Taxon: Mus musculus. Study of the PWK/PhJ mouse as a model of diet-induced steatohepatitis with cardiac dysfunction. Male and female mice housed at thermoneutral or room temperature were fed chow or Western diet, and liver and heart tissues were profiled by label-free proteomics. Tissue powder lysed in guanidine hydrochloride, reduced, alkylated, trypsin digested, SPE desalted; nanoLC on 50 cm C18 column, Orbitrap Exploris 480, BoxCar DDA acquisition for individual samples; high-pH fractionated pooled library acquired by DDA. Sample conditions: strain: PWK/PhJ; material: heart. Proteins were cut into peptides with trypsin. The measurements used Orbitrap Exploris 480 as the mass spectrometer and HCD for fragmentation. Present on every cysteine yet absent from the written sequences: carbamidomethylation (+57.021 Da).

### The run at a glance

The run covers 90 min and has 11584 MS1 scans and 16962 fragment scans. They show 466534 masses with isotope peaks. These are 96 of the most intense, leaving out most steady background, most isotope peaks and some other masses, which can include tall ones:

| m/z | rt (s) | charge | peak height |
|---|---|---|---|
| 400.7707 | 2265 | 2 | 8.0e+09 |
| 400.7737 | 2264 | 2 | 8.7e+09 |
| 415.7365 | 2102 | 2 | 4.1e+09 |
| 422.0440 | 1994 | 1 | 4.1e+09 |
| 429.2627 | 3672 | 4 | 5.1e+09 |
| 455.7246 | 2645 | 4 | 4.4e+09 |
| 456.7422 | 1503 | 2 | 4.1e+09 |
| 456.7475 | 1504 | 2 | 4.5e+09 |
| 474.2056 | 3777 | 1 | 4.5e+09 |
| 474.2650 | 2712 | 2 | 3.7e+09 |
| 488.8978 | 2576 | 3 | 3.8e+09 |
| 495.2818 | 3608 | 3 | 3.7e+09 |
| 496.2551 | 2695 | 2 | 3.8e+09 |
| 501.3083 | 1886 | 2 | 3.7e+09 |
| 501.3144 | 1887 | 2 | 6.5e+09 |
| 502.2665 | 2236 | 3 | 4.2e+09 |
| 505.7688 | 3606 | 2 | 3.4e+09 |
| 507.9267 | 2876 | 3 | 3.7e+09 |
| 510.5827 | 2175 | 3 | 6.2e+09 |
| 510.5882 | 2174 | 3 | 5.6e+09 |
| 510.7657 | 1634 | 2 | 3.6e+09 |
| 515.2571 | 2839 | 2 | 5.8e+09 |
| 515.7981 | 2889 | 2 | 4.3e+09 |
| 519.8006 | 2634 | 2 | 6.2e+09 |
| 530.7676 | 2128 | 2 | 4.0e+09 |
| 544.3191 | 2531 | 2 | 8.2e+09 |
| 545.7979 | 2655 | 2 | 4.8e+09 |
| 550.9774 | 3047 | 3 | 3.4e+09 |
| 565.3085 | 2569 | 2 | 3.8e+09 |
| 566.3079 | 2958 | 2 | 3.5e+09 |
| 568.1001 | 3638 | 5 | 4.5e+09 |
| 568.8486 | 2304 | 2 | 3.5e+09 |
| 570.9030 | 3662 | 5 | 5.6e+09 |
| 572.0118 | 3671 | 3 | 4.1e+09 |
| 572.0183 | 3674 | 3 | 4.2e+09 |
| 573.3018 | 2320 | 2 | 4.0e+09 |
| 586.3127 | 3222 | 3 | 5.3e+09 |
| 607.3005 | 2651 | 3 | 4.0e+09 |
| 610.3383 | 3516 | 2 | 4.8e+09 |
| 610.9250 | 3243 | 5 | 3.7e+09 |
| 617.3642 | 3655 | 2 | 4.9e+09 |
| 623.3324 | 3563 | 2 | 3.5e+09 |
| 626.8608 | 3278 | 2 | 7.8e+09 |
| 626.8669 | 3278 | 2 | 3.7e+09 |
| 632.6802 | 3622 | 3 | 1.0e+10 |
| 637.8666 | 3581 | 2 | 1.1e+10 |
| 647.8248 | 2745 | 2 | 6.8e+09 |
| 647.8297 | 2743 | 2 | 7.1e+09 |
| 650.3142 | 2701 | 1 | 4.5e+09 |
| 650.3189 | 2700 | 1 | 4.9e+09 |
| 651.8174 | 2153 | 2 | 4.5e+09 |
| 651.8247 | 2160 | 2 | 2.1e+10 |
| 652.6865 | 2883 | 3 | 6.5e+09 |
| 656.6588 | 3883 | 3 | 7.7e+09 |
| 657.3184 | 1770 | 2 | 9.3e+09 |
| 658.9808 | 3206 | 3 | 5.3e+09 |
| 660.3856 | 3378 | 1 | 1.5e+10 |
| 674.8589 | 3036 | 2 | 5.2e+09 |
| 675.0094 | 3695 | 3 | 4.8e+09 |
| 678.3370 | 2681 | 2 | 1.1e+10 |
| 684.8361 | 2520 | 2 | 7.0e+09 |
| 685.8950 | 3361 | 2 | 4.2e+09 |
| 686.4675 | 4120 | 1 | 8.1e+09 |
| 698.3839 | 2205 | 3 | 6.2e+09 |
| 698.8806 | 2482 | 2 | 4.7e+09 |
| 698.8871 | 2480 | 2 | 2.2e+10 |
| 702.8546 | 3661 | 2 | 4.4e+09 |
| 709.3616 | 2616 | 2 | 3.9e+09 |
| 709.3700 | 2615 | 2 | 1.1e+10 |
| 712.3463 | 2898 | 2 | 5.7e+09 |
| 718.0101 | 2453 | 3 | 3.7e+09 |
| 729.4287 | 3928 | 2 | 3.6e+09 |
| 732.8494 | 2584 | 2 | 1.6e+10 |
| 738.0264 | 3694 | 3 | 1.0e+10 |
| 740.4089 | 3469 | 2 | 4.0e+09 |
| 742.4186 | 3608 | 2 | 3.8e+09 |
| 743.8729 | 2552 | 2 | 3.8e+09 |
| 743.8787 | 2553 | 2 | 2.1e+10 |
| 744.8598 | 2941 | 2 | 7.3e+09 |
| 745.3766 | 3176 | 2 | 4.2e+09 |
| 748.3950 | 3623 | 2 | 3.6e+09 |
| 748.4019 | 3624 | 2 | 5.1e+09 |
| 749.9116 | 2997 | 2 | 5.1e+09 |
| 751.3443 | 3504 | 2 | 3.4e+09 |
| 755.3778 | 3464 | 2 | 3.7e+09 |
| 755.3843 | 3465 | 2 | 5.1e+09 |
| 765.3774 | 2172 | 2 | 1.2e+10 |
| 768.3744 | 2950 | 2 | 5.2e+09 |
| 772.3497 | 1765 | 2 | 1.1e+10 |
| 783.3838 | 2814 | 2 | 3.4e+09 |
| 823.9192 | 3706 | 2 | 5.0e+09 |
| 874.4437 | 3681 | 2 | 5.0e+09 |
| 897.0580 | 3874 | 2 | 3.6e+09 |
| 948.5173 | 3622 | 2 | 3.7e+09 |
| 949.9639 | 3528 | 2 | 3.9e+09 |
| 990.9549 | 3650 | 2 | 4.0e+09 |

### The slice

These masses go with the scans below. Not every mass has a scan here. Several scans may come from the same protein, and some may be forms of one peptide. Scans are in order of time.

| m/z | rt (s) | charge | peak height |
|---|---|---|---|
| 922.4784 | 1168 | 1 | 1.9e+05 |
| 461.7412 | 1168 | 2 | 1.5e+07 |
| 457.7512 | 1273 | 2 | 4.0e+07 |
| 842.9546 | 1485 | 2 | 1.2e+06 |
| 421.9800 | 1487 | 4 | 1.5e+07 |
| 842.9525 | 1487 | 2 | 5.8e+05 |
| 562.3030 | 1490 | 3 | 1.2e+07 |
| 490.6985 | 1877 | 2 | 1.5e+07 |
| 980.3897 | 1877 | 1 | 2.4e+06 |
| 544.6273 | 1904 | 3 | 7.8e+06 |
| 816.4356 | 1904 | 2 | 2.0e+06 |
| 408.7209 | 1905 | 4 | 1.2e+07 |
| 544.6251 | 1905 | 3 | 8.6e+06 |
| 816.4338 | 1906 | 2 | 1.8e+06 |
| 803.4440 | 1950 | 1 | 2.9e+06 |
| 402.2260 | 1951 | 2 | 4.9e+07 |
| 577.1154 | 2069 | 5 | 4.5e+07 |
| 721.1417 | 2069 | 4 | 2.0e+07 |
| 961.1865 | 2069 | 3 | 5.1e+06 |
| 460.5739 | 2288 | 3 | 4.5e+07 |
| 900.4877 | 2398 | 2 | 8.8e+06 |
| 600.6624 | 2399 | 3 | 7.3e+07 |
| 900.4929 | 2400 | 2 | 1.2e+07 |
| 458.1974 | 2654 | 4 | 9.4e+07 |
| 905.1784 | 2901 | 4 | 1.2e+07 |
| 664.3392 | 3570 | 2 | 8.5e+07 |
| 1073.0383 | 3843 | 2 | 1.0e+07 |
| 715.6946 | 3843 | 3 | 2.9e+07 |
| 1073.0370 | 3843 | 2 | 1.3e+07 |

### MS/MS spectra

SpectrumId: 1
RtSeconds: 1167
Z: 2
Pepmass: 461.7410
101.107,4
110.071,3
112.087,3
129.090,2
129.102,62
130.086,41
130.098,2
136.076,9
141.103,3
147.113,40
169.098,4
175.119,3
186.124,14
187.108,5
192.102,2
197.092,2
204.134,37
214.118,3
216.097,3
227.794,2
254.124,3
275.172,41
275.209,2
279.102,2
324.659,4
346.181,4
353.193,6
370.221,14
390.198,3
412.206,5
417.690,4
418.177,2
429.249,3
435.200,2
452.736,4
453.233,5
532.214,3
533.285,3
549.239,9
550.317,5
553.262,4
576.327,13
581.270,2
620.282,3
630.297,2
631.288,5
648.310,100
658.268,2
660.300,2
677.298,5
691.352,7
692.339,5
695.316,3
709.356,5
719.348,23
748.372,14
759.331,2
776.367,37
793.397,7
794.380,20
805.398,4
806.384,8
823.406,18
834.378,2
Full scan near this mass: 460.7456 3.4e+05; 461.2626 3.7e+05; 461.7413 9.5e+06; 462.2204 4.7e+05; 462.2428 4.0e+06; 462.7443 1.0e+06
Assigned peaks: 147.113 (y1+), 204.134 (y2+), 275.172 (y3+), 390.198 (y4+), 553.262 (y5+), 823.406 (y7+), 412.206 (y7++), 214.118 (b2+), 370.221 (b3+), 533.285 (b4+), 648.310 (b5+), 324.659 (b5++), 719.348 (b6+), 776.367 (b7+), 129.102 (y1-H2O+), 130.086 (y1-NH3+), 187.108 (y2-NH3+), 691.352 (y6-H2O+), 692.339 (y6-NH3+), 346.181 (y6-H2O++), 805.398 (y7-H2O+), 806.384 (y7-NH3+), 197.092 (b2-NH3+), 353.193 (b3-NH3+), 630.297 (b5-H2O+), 631.288 (b5-NH3+), 186.124 (a2+), 748.372 (a7+), 452.736 (prec-H2O++), 435.200 (internal RYD), 549.239 (internal NRYD), 101.107 (imm K), 112.087 (imm R-NH3), 136.076 (imm Y)
Peptide matches:
1. VNRYDAGK, confident, 99%

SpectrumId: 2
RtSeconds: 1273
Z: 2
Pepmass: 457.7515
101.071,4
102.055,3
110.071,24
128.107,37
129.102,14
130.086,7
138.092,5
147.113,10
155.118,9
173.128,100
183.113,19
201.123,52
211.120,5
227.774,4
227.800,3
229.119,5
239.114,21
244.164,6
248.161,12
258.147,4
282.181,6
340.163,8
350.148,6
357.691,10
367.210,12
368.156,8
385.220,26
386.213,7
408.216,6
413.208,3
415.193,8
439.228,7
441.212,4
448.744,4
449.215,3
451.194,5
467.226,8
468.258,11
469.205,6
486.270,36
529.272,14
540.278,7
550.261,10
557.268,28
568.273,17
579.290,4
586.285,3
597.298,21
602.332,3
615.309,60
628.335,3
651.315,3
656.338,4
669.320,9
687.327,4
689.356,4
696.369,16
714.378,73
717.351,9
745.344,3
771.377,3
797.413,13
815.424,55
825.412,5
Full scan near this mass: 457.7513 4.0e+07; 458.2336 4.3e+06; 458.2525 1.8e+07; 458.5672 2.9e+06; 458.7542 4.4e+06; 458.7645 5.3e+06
Assigned peaks: 147.113 (y1+), 248.161 (y2+), 385.220 (y3+), 486.270 (y4+), 615.309 (y5+), 714.378 (y6+), 357.691 (y6++), 815.424 (y7+), 408.216 (y7++), 201.123 (b2+), 129.102 (y1-H2O+), 130.086 (y1-NH3+), 367.210 (y3-H2O+), 468.258 (y4-H2O+), 597.298 (y5-H2O+), 696.369 (y6-H2O+), 797.413 (y7-H2O+), 183.113 (b2-H2O+), 282.181 (b3-H2O+), 173.128 (a2+), 448.744 (prec-H2O++), 211.120 (internal TH-CO), 229.119 (internal VE), 239.114 (internal TH), 340.163 (internal THT), 350.148 (internal ETH-H2O), 368.156 (internal ETH), 467.226 (internal VETH), 469.205 (internal ETHT), 102.055 (imm E), 110.071 (imm H)
Peptide matches:
1. VTVETHTK, confident, 99%
Probably co-isolated: REEAAVDAQQQK/3 at m/z 458.23, with 415.193 (b3+), 557.268 (b5+), 656.338 (b6+), 717.351 (y6+)

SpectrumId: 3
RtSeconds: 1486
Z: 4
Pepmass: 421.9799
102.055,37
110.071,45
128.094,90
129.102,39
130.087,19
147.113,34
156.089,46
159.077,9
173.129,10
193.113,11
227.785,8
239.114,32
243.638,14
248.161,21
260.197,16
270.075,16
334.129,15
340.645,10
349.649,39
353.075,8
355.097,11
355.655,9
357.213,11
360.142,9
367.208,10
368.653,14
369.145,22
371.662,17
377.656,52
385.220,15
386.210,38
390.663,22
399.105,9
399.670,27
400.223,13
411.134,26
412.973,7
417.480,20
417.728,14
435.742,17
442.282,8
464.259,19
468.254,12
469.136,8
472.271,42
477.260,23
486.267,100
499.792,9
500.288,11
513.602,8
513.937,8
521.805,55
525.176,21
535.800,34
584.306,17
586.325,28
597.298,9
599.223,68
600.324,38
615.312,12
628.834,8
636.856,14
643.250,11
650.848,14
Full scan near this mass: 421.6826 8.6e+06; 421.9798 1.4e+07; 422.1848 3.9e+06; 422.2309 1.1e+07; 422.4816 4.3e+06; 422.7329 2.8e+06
Against scan 2, the neutral mass is about 770.40 Da heavier. Shared peaks include scan 2's y1+, y2+ and y3+.
Assigned peaks: 147.113 (y1+), 248.161 (y2+), 385.220 (y3+), 193.113 (y3++), 486.267 (b4+), 243.638 (b4++), 615.312 (b5+), 386.210 (b6++), 435.742 (b7++), 535.800 (b9++), 600.324 (b10++), 650.848 (b11++), 513.602 (b13+++), 129.102 (y1-H2O+), 130.087 (y1-NH3+), 367.208 (y3-H2O+), 468.254 (b4-H2O+), 597.298 (b5-H2O+), 477.260 (b8-H2O++), 417.480 (prec-H2O++++), 417.728 (prec-NH3++++), 102.055 (imm E), 110.071 (imm H), 513.937 (b13+++ 13C)
Peptide matches:
1. LRESERVTVETHTK, confident, 99%

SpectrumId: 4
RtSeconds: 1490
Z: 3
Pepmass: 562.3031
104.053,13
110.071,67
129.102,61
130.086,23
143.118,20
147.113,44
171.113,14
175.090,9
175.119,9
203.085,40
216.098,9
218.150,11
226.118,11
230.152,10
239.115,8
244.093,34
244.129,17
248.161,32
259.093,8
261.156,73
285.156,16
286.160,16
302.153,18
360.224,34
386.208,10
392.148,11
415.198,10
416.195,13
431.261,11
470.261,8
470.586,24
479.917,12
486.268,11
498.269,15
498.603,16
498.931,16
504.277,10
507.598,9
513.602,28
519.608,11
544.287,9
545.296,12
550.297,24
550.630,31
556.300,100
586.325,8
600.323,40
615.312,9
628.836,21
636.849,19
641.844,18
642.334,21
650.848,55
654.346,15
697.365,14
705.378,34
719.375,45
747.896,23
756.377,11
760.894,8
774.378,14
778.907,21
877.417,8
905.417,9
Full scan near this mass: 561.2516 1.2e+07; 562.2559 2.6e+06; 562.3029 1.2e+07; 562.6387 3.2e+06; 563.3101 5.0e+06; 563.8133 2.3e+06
Same neutral mass as scan 3, in a different charge state and at about the same time. Shared peaks include that scan's b4+, b5+, b6++, b10++, b11++, y1+ and y2+.
Assigned peaks: 147.113 (y1+), 248.161 (y2+), 486.268 (b4+), 615.312 (b5+), 386.208 (b6++), 600.323 (b10++), 650.848 (b11++), 719.375 (b12++), 129.102 (y1-H2O+), 130.086 (y1-NH3+), 230.152 (y2-H2O+), 641.844 (b11-H2O++), 642.334 (b11-NH3++), 760.894 (b13-H2O++), 556.300 (prec-H2O+++), 110.071 (imm H)
Peptide matches:
1. LRESERVTVETHTK, confident, 99%

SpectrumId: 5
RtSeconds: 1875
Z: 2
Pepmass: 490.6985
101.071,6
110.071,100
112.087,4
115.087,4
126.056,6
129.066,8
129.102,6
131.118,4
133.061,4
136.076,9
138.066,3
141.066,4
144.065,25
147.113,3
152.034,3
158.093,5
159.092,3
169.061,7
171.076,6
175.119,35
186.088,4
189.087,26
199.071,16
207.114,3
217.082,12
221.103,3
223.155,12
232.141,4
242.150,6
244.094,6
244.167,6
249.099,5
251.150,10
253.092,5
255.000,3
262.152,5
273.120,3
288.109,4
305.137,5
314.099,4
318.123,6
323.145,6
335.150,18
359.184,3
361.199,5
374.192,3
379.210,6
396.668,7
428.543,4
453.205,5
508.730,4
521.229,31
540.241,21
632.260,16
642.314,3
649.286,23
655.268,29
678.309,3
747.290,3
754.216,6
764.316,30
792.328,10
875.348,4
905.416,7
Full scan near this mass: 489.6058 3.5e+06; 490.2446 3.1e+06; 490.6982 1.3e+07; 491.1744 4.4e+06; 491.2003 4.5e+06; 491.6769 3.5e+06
Assigned peaks: 175.119 (y1+), 335.150 (y2+), 521.229 (y3+), 649.286 (y4+), 764.316 (y5+), 217.082 (b2+), 158.093 (y1-NH3+), 318.123 (y2-NH3+), 632.260 (y4-NH3+), 747.290 (y5-NH3+), 199.071 (b2-H2O+), 314.099 (b3-H2O+), 189.087 (a2+), 101.071 (imm Q), 112.087 (imm R-NH3), 159.092 (imm W)
Peptide matches:
1. DTDQWCR, confident, 99%

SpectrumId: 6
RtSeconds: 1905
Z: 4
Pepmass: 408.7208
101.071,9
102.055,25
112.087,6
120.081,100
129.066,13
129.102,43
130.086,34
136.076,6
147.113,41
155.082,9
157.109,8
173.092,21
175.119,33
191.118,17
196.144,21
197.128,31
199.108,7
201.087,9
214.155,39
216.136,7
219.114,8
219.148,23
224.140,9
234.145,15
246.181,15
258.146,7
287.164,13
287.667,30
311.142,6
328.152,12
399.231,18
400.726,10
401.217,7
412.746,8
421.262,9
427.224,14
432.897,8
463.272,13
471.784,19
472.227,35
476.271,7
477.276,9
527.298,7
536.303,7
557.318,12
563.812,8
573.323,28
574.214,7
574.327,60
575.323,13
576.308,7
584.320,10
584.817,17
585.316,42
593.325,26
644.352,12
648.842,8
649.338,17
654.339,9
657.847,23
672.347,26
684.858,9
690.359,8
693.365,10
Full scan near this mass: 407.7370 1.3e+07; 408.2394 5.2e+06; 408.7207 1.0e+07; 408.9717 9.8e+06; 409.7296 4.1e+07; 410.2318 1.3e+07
Assigned peaks: 175.119 (y1+), 421.262 (y7++), 471.784 (y8++), 536.303 (y9++), 593.325 (y10++), 657.847 (y11++), 693.365 (y12++), 157.109 (y1-H2O+), 412.746 (y7-NH3++), 463.272 (y8-NH3++), 527.298 (y9-H2O++), 584.320 (y10-H2O++), 584.817 (y10-NH3++), 648.842 (y11-H2O++), 649.338 (y11-NH3++), 684.858 (y12-NH3++), 219.148 (a2+), 258.146 (internal GLS), 102.055 (imm E), 112.087 (imm R-NH3), 120.081 (imm F)
Peptide matches:
1. VFAENETGLSRPRR, confident, 98%

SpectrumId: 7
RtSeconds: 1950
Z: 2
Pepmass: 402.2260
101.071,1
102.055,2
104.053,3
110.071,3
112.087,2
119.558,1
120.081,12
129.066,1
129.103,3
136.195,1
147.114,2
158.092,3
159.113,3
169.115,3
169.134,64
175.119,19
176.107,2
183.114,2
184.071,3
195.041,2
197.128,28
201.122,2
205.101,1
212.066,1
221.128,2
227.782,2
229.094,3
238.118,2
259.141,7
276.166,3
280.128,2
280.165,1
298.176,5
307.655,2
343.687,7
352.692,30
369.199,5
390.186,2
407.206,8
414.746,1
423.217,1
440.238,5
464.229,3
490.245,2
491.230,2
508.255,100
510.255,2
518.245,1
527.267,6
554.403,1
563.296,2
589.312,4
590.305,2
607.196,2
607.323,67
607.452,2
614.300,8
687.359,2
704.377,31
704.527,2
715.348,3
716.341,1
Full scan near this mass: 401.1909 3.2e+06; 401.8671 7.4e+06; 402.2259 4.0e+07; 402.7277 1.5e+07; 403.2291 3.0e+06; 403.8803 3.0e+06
Assigned peaks: 175.119 (y1+), 276.166 (y2+), 407.206 (y3+), 508.255 (y4+), 607.323 (y5+), 704.377 (y6+), 352.692 (y6++), 197.128 (b2+), 158.092 (y1-NH3+), 259.141 (y2-NH3+), 490.245 (y4-H2O+), 491.230 (y4-NH3+), 589.312 (y5-H2O+), 343.687 (y6-H2O++), 169.134 (a2+), 183.114 (internal VT-H2O), 201.122 (internal VT), 280.165 (internal PVT-H2O), 298.176 (internal PVT), 104.053 (imm M), 112.087 (imm R-NH3)
Peptide matches:
1. VPVTMTR, confident, 99%

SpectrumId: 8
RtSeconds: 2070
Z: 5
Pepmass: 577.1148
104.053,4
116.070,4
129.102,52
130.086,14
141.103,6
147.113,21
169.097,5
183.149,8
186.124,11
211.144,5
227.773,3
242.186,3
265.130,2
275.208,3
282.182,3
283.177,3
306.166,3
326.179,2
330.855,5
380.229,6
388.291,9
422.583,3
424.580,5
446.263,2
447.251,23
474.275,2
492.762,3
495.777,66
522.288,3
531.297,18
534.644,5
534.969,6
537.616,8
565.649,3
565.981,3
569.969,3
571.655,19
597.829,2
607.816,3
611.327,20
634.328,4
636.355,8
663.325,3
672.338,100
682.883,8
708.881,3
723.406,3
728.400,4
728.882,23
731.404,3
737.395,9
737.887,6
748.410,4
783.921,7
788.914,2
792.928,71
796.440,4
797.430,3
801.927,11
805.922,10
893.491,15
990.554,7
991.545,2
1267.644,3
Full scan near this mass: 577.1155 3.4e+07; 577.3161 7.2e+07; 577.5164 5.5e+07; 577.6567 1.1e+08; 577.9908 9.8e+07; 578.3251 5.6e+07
Assigned peaks: 611.327 (y5+), 306.166 (y5++), 796.440 (y7+), 893.491 (y8+), 447.251 (y8++), 990.554 (y9+), 495.777 (y9++), 330.855 (y9+++), 531.297 (y10++), 636.355 (y12++), 424.580 (y12+++), 597.829 (b12++), 682.883 (b14++), 748.410 (b15++), 805.922 (b16++), 537.616 (b16+++), 569.969 (b17+++), 326.179 (b4-H2O+), 282.182 (internal PIA), 283.177 (internal GKP), 380.229 (internal PPGK), 104.053 (imm M)
Peptide matches:
1. GTGKPSRPSKPTVAMDPIAPPGKPQNPR, probable, 90%

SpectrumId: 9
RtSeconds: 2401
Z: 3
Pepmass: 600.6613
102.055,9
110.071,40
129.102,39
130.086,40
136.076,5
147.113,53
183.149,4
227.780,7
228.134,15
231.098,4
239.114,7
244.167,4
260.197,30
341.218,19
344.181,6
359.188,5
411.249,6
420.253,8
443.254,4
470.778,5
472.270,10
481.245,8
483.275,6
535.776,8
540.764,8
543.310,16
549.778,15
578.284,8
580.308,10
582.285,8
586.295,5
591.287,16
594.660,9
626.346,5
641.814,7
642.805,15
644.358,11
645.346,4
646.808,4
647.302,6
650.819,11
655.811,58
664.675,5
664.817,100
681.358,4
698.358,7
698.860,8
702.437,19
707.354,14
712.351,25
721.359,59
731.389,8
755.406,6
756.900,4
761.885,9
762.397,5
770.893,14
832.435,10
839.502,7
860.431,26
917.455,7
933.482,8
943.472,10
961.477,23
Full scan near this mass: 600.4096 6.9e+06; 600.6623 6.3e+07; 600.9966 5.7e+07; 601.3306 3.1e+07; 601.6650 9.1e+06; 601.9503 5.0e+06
Assigned peaks: 147.113 (y1+), 260.197 (y2+), 702.437 (y6+), 839.502 (y7+), 420.253 (y7++), 470.778 (y8++), 359.188 (b3+), 472.270 (b4+), 543.310 (b5+), 644.358 (b6+), 731.389 (b7+), 860.431 (b8+), 961.477 (b9+), 481.245 (b9++), 549.778 (b10++), 664.817 (b12++), 721.359 (b13++), 770.893 (b14++), 129.102 (y1-H2O+), 130.086 (y1-NH3+), 411.249 (y7-H2O++), 626.346 (b6-H2O+), 943.472 (b9-H2O+), 540.764 (b10-H2O++), 591.287 (b11-H2O++), 655.811 (b12-H2O++), 712.351 (b13-H2O++), 761.885 (b14-H2O++), 832.435 (a8+), 933.482 (a9+), 594.660 (prec-H2O+++), 231.098 (internal ET), 239.114 (internal TH), 344.181 (internal TEL), 443.254 (internal TELV), 102.055 (imm E), 110.071 (imm H)
Peptide matches:
1. RAMIATSETHTELVIK, confident, 99%

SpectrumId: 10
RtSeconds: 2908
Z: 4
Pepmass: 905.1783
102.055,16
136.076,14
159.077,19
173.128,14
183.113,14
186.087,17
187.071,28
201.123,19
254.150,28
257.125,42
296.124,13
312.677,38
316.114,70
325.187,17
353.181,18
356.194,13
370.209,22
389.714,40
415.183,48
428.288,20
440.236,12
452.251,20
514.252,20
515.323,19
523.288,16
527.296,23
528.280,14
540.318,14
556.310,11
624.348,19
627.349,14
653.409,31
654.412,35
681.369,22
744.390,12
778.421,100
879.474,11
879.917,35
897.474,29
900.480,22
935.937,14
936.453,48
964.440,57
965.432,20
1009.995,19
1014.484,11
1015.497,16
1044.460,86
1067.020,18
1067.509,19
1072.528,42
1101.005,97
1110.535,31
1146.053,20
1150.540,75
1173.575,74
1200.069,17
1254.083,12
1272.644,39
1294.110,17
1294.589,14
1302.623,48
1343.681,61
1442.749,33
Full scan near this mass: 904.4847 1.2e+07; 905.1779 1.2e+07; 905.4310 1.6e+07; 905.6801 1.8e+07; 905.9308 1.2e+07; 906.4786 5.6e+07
Assigned peaks: 527.296 (y5+), 624.348 (y6+), 312.677 (y6++), 681.369 (y7+), 778.421 (y8+), 389.714 (y8++), 879.474 (y9+), 440.236 (y9++), 879.917 (y16++), 936.453 (y17++), 1009.995 (y18++), 1067.020 (y19++), 1110.535 (y20++), 1146.053 (y21++), 1254.083 (y23++), 1302.623 (y24++), 201.123 (b2+), 556.310 (b6+), 627.349 (b7+), 1014.484 (b11+), 1294.110 (y24-NH3++), 183.113 (b2-H2O+), 254.150 (b3-H2O+), 173.128 (a2+), 257.125 (internal NAA), 353.181 (internal TPGP), 356.194 (internal AVNA), 102.055 (imm E), 136.076 (imm Y)
Peptide matches:
1. VTAVNAAGNSEPSEASNFISCREPSYTPGPPSAPR, probable, 90%

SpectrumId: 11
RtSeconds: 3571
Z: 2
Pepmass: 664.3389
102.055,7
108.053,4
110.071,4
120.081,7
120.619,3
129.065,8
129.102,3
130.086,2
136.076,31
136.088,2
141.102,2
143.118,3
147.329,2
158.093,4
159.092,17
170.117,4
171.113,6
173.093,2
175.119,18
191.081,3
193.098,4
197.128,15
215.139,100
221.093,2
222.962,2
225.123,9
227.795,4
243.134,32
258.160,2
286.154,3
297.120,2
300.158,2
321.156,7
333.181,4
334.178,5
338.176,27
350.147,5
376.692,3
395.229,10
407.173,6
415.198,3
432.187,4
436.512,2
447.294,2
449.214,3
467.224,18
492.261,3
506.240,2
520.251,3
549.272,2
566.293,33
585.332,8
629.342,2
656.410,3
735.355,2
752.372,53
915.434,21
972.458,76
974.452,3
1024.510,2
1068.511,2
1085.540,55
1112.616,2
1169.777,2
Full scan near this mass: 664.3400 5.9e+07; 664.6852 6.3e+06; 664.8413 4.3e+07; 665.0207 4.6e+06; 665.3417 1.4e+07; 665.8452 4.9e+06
Assigned peaks: 175.119 (y1+), 467.224 (y3+), 566.293 (y4+), 752.372 (y5+), 376.692 (y5++), 915.434 (y6+), 972.458 (y7+), 1085.540 (y8+), 243.134 (b2+), 158.093 (y1-NH3+), 321.156 (y2-NH3+), 449.214 (y3-H2O+), 549.272 (y4-NH3+), 1068.511 (y8-NH3+), 225.123 (b2-H2O+), 395.229 (b4-H2O+), 102.055 (a1+), 215.139 (a2+), 143.118 (internal LG-CO), 171.113 (internal LG), 193.098 (internal GY-CO), 221.093 (internal GY), 258.160 (internal WV-CO), 286.154 (internal WV), 334.178 (internal LGY), 350.147 (internal YW), 407.173 (internal GYW), 415.198 (internal WVE), 506.240 (internal GYWV), 520.251 (internal LGYW), 136.076 (imm Y), 159.092 (imm W)
Peptide matches:
1. EILGYWVEYR, confident, 99%

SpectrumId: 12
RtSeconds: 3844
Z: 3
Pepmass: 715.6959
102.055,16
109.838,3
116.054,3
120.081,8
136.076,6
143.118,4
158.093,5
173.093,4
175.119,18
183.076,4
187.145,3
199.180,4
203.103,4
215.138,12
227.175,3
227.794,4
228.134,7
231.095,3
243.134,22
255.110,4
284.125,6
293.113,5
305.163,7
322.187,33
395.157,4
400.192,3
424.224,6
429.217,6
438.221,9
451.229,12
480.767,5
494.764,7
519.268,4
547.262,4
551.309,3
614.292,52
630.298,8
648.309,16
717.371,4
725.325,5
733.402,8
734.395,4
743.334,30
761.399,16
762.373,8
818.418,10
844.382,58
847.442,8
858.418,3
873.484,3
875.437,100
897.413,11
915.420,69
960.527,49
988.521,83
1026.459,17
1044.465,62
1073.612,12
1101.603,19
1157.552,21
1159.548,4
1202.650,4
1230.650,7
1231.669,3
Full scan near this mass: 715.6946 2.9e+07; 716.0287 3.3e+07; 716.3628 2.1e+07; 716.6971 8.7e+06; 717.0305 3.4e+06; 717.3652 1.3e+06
Assigned peaks: 175.119 (y1+), 322.187 (y2+), 451.229 (y3+), 614.292 (y4+), 743.334 (y5+), 844.382 (y6+), 915.420 (y7+), 1044.465 (y8+), 1157.552 (y9+), 400.192 (b3+), 547.262 (b4+), 648.309 (b5+), 761.399 (b6+), 818.418 (b7+), 875.437 (b8+), 438.221 (b8++), 988.521 (b9+), 494.764 (b9++), 1101.603 (b10+), 551.309 (b10++), 1230.650 (b11+), 158.093 (y1-NH3+), 305.163 (y2-NH3+), 725.325 (y5-H2O+), 897.413 (y7-H2O+), 1026.459 (y8-H2O+), 255.110 (b2-NH3+), 630.298 (b5-H2O+), 858.418 (b8-NH3+), 429.217 (b8-H2O++), 519.268 (a4+), 733.402 (a6+), 847.442 (a8+), 960.527 (a9+), 1073.612 (a10+), 1202.650 (a11+), 173.093 (internal AT), 187.145 (internal TI-CO), 199.180 (internal LL-CO), 215.138 (internal TI), 227.175 (internal LL), 228.134 (internal IGG), 243.134 (internal LE), 293.113 (internal EY), 102.055 (imm E), 120.081 (imm F), 136.076 (imm Y)
Peptide matches:
1. DRQFTIGGLLEATEYEFR, probable, 90%

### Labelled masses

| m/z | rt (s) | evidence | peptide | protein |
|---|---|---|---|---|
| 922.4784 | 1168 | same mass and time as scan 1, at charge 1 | VNRYDAGK | Ttn |
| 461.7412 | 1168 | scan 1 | VNRYDAGK | Ttn |
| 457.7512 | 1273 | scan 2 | VTVETHTK | Ttn |
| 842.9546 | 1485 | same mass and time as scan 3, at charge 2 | LRESERVTVETHTK | Ttn |
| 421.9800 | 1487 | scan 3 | LRESERVTVETHTK | Ttn |
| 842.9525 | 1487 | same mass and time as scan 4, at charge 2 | LRESERVTVETHTK | Ttn |
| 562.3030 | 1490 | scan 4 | LRESERVTVETHTK | Ttn |
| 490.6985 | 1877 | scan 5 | DTDQWCR | Ttn |
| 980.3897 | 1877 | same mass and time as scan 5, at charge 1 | DTDQWCR | Ttn |
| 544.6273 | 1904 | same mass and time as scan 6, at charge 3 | VFAENETGLSRPRR | Ttn |
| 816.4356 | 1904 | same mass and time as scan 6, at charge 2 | VFAENETGLSRPRR | Ttn |
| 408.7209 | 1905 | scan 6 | VFAENETGLSRPRR | Ttn |
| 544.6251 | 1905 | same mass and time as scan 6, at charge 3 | VFAENETGLSRPRR | Ttn |
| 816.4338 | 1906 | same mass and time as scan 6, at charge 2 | VFAENETGLSRPRR | Ttn |
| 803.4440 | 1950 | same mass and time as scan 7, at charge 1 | VPVTMTR | Ttn |
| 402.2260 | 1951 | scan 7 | VPVTMTR | Ttn |
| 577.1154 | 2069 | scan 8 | GTGKPSRPSKPTVAMDPIAPPGKPQNPR | Ttn |
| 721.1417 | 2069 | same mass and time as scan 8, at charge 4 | GTGKPSRPSKPTVAMDPIAPPGKPQNPR | Ttn |
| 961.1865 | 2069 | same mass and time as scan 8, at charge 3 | GTGKPSRPSKPTVAMDPIAPPGKPQNPR | Ttn |
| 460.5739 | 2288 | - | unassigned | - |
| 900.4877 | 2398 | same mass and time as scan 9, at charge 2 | RAMIATSETHTELVIK | Ttn |
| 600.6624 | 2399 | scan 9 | RAMIATSETHTELVIK | Ttn |
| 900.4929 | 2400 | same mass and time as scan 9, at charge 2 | RAMIATSETHTELVIK | Ttn |
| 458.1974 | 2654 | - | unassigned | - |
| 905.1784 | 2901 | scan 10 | VTAVNAAGNSEPSEASNFISCREPSYTPGPPSAPR | Ttn |
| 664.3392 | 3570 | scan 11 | EILGYWVEYR | Ttn |
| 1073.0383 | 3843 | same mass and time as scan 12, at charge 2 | DRQFTIGGLLEATEYEFR | Ttn |
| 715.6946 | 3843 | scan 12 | DRQFTIGGLLEATEYEFR | Ttn |
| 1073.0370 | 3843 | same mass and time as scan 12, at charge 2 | DRQFTIGGLLEATEYEFR | Ttn |

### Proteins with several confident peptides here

- Scans 1, 2, 3, 4, 5, 6, 7, 8, 9, 10, 11 and 12: 11 peptides of Titin (Ttn, A2ASS6). These scans cover residues 31104-31138, 31173-31179, 31296-31303, 31568-31581, 31773-31779, 31802-31829, 31969-31984, 32250-32259 and 32276-32307 of its 35213 residues.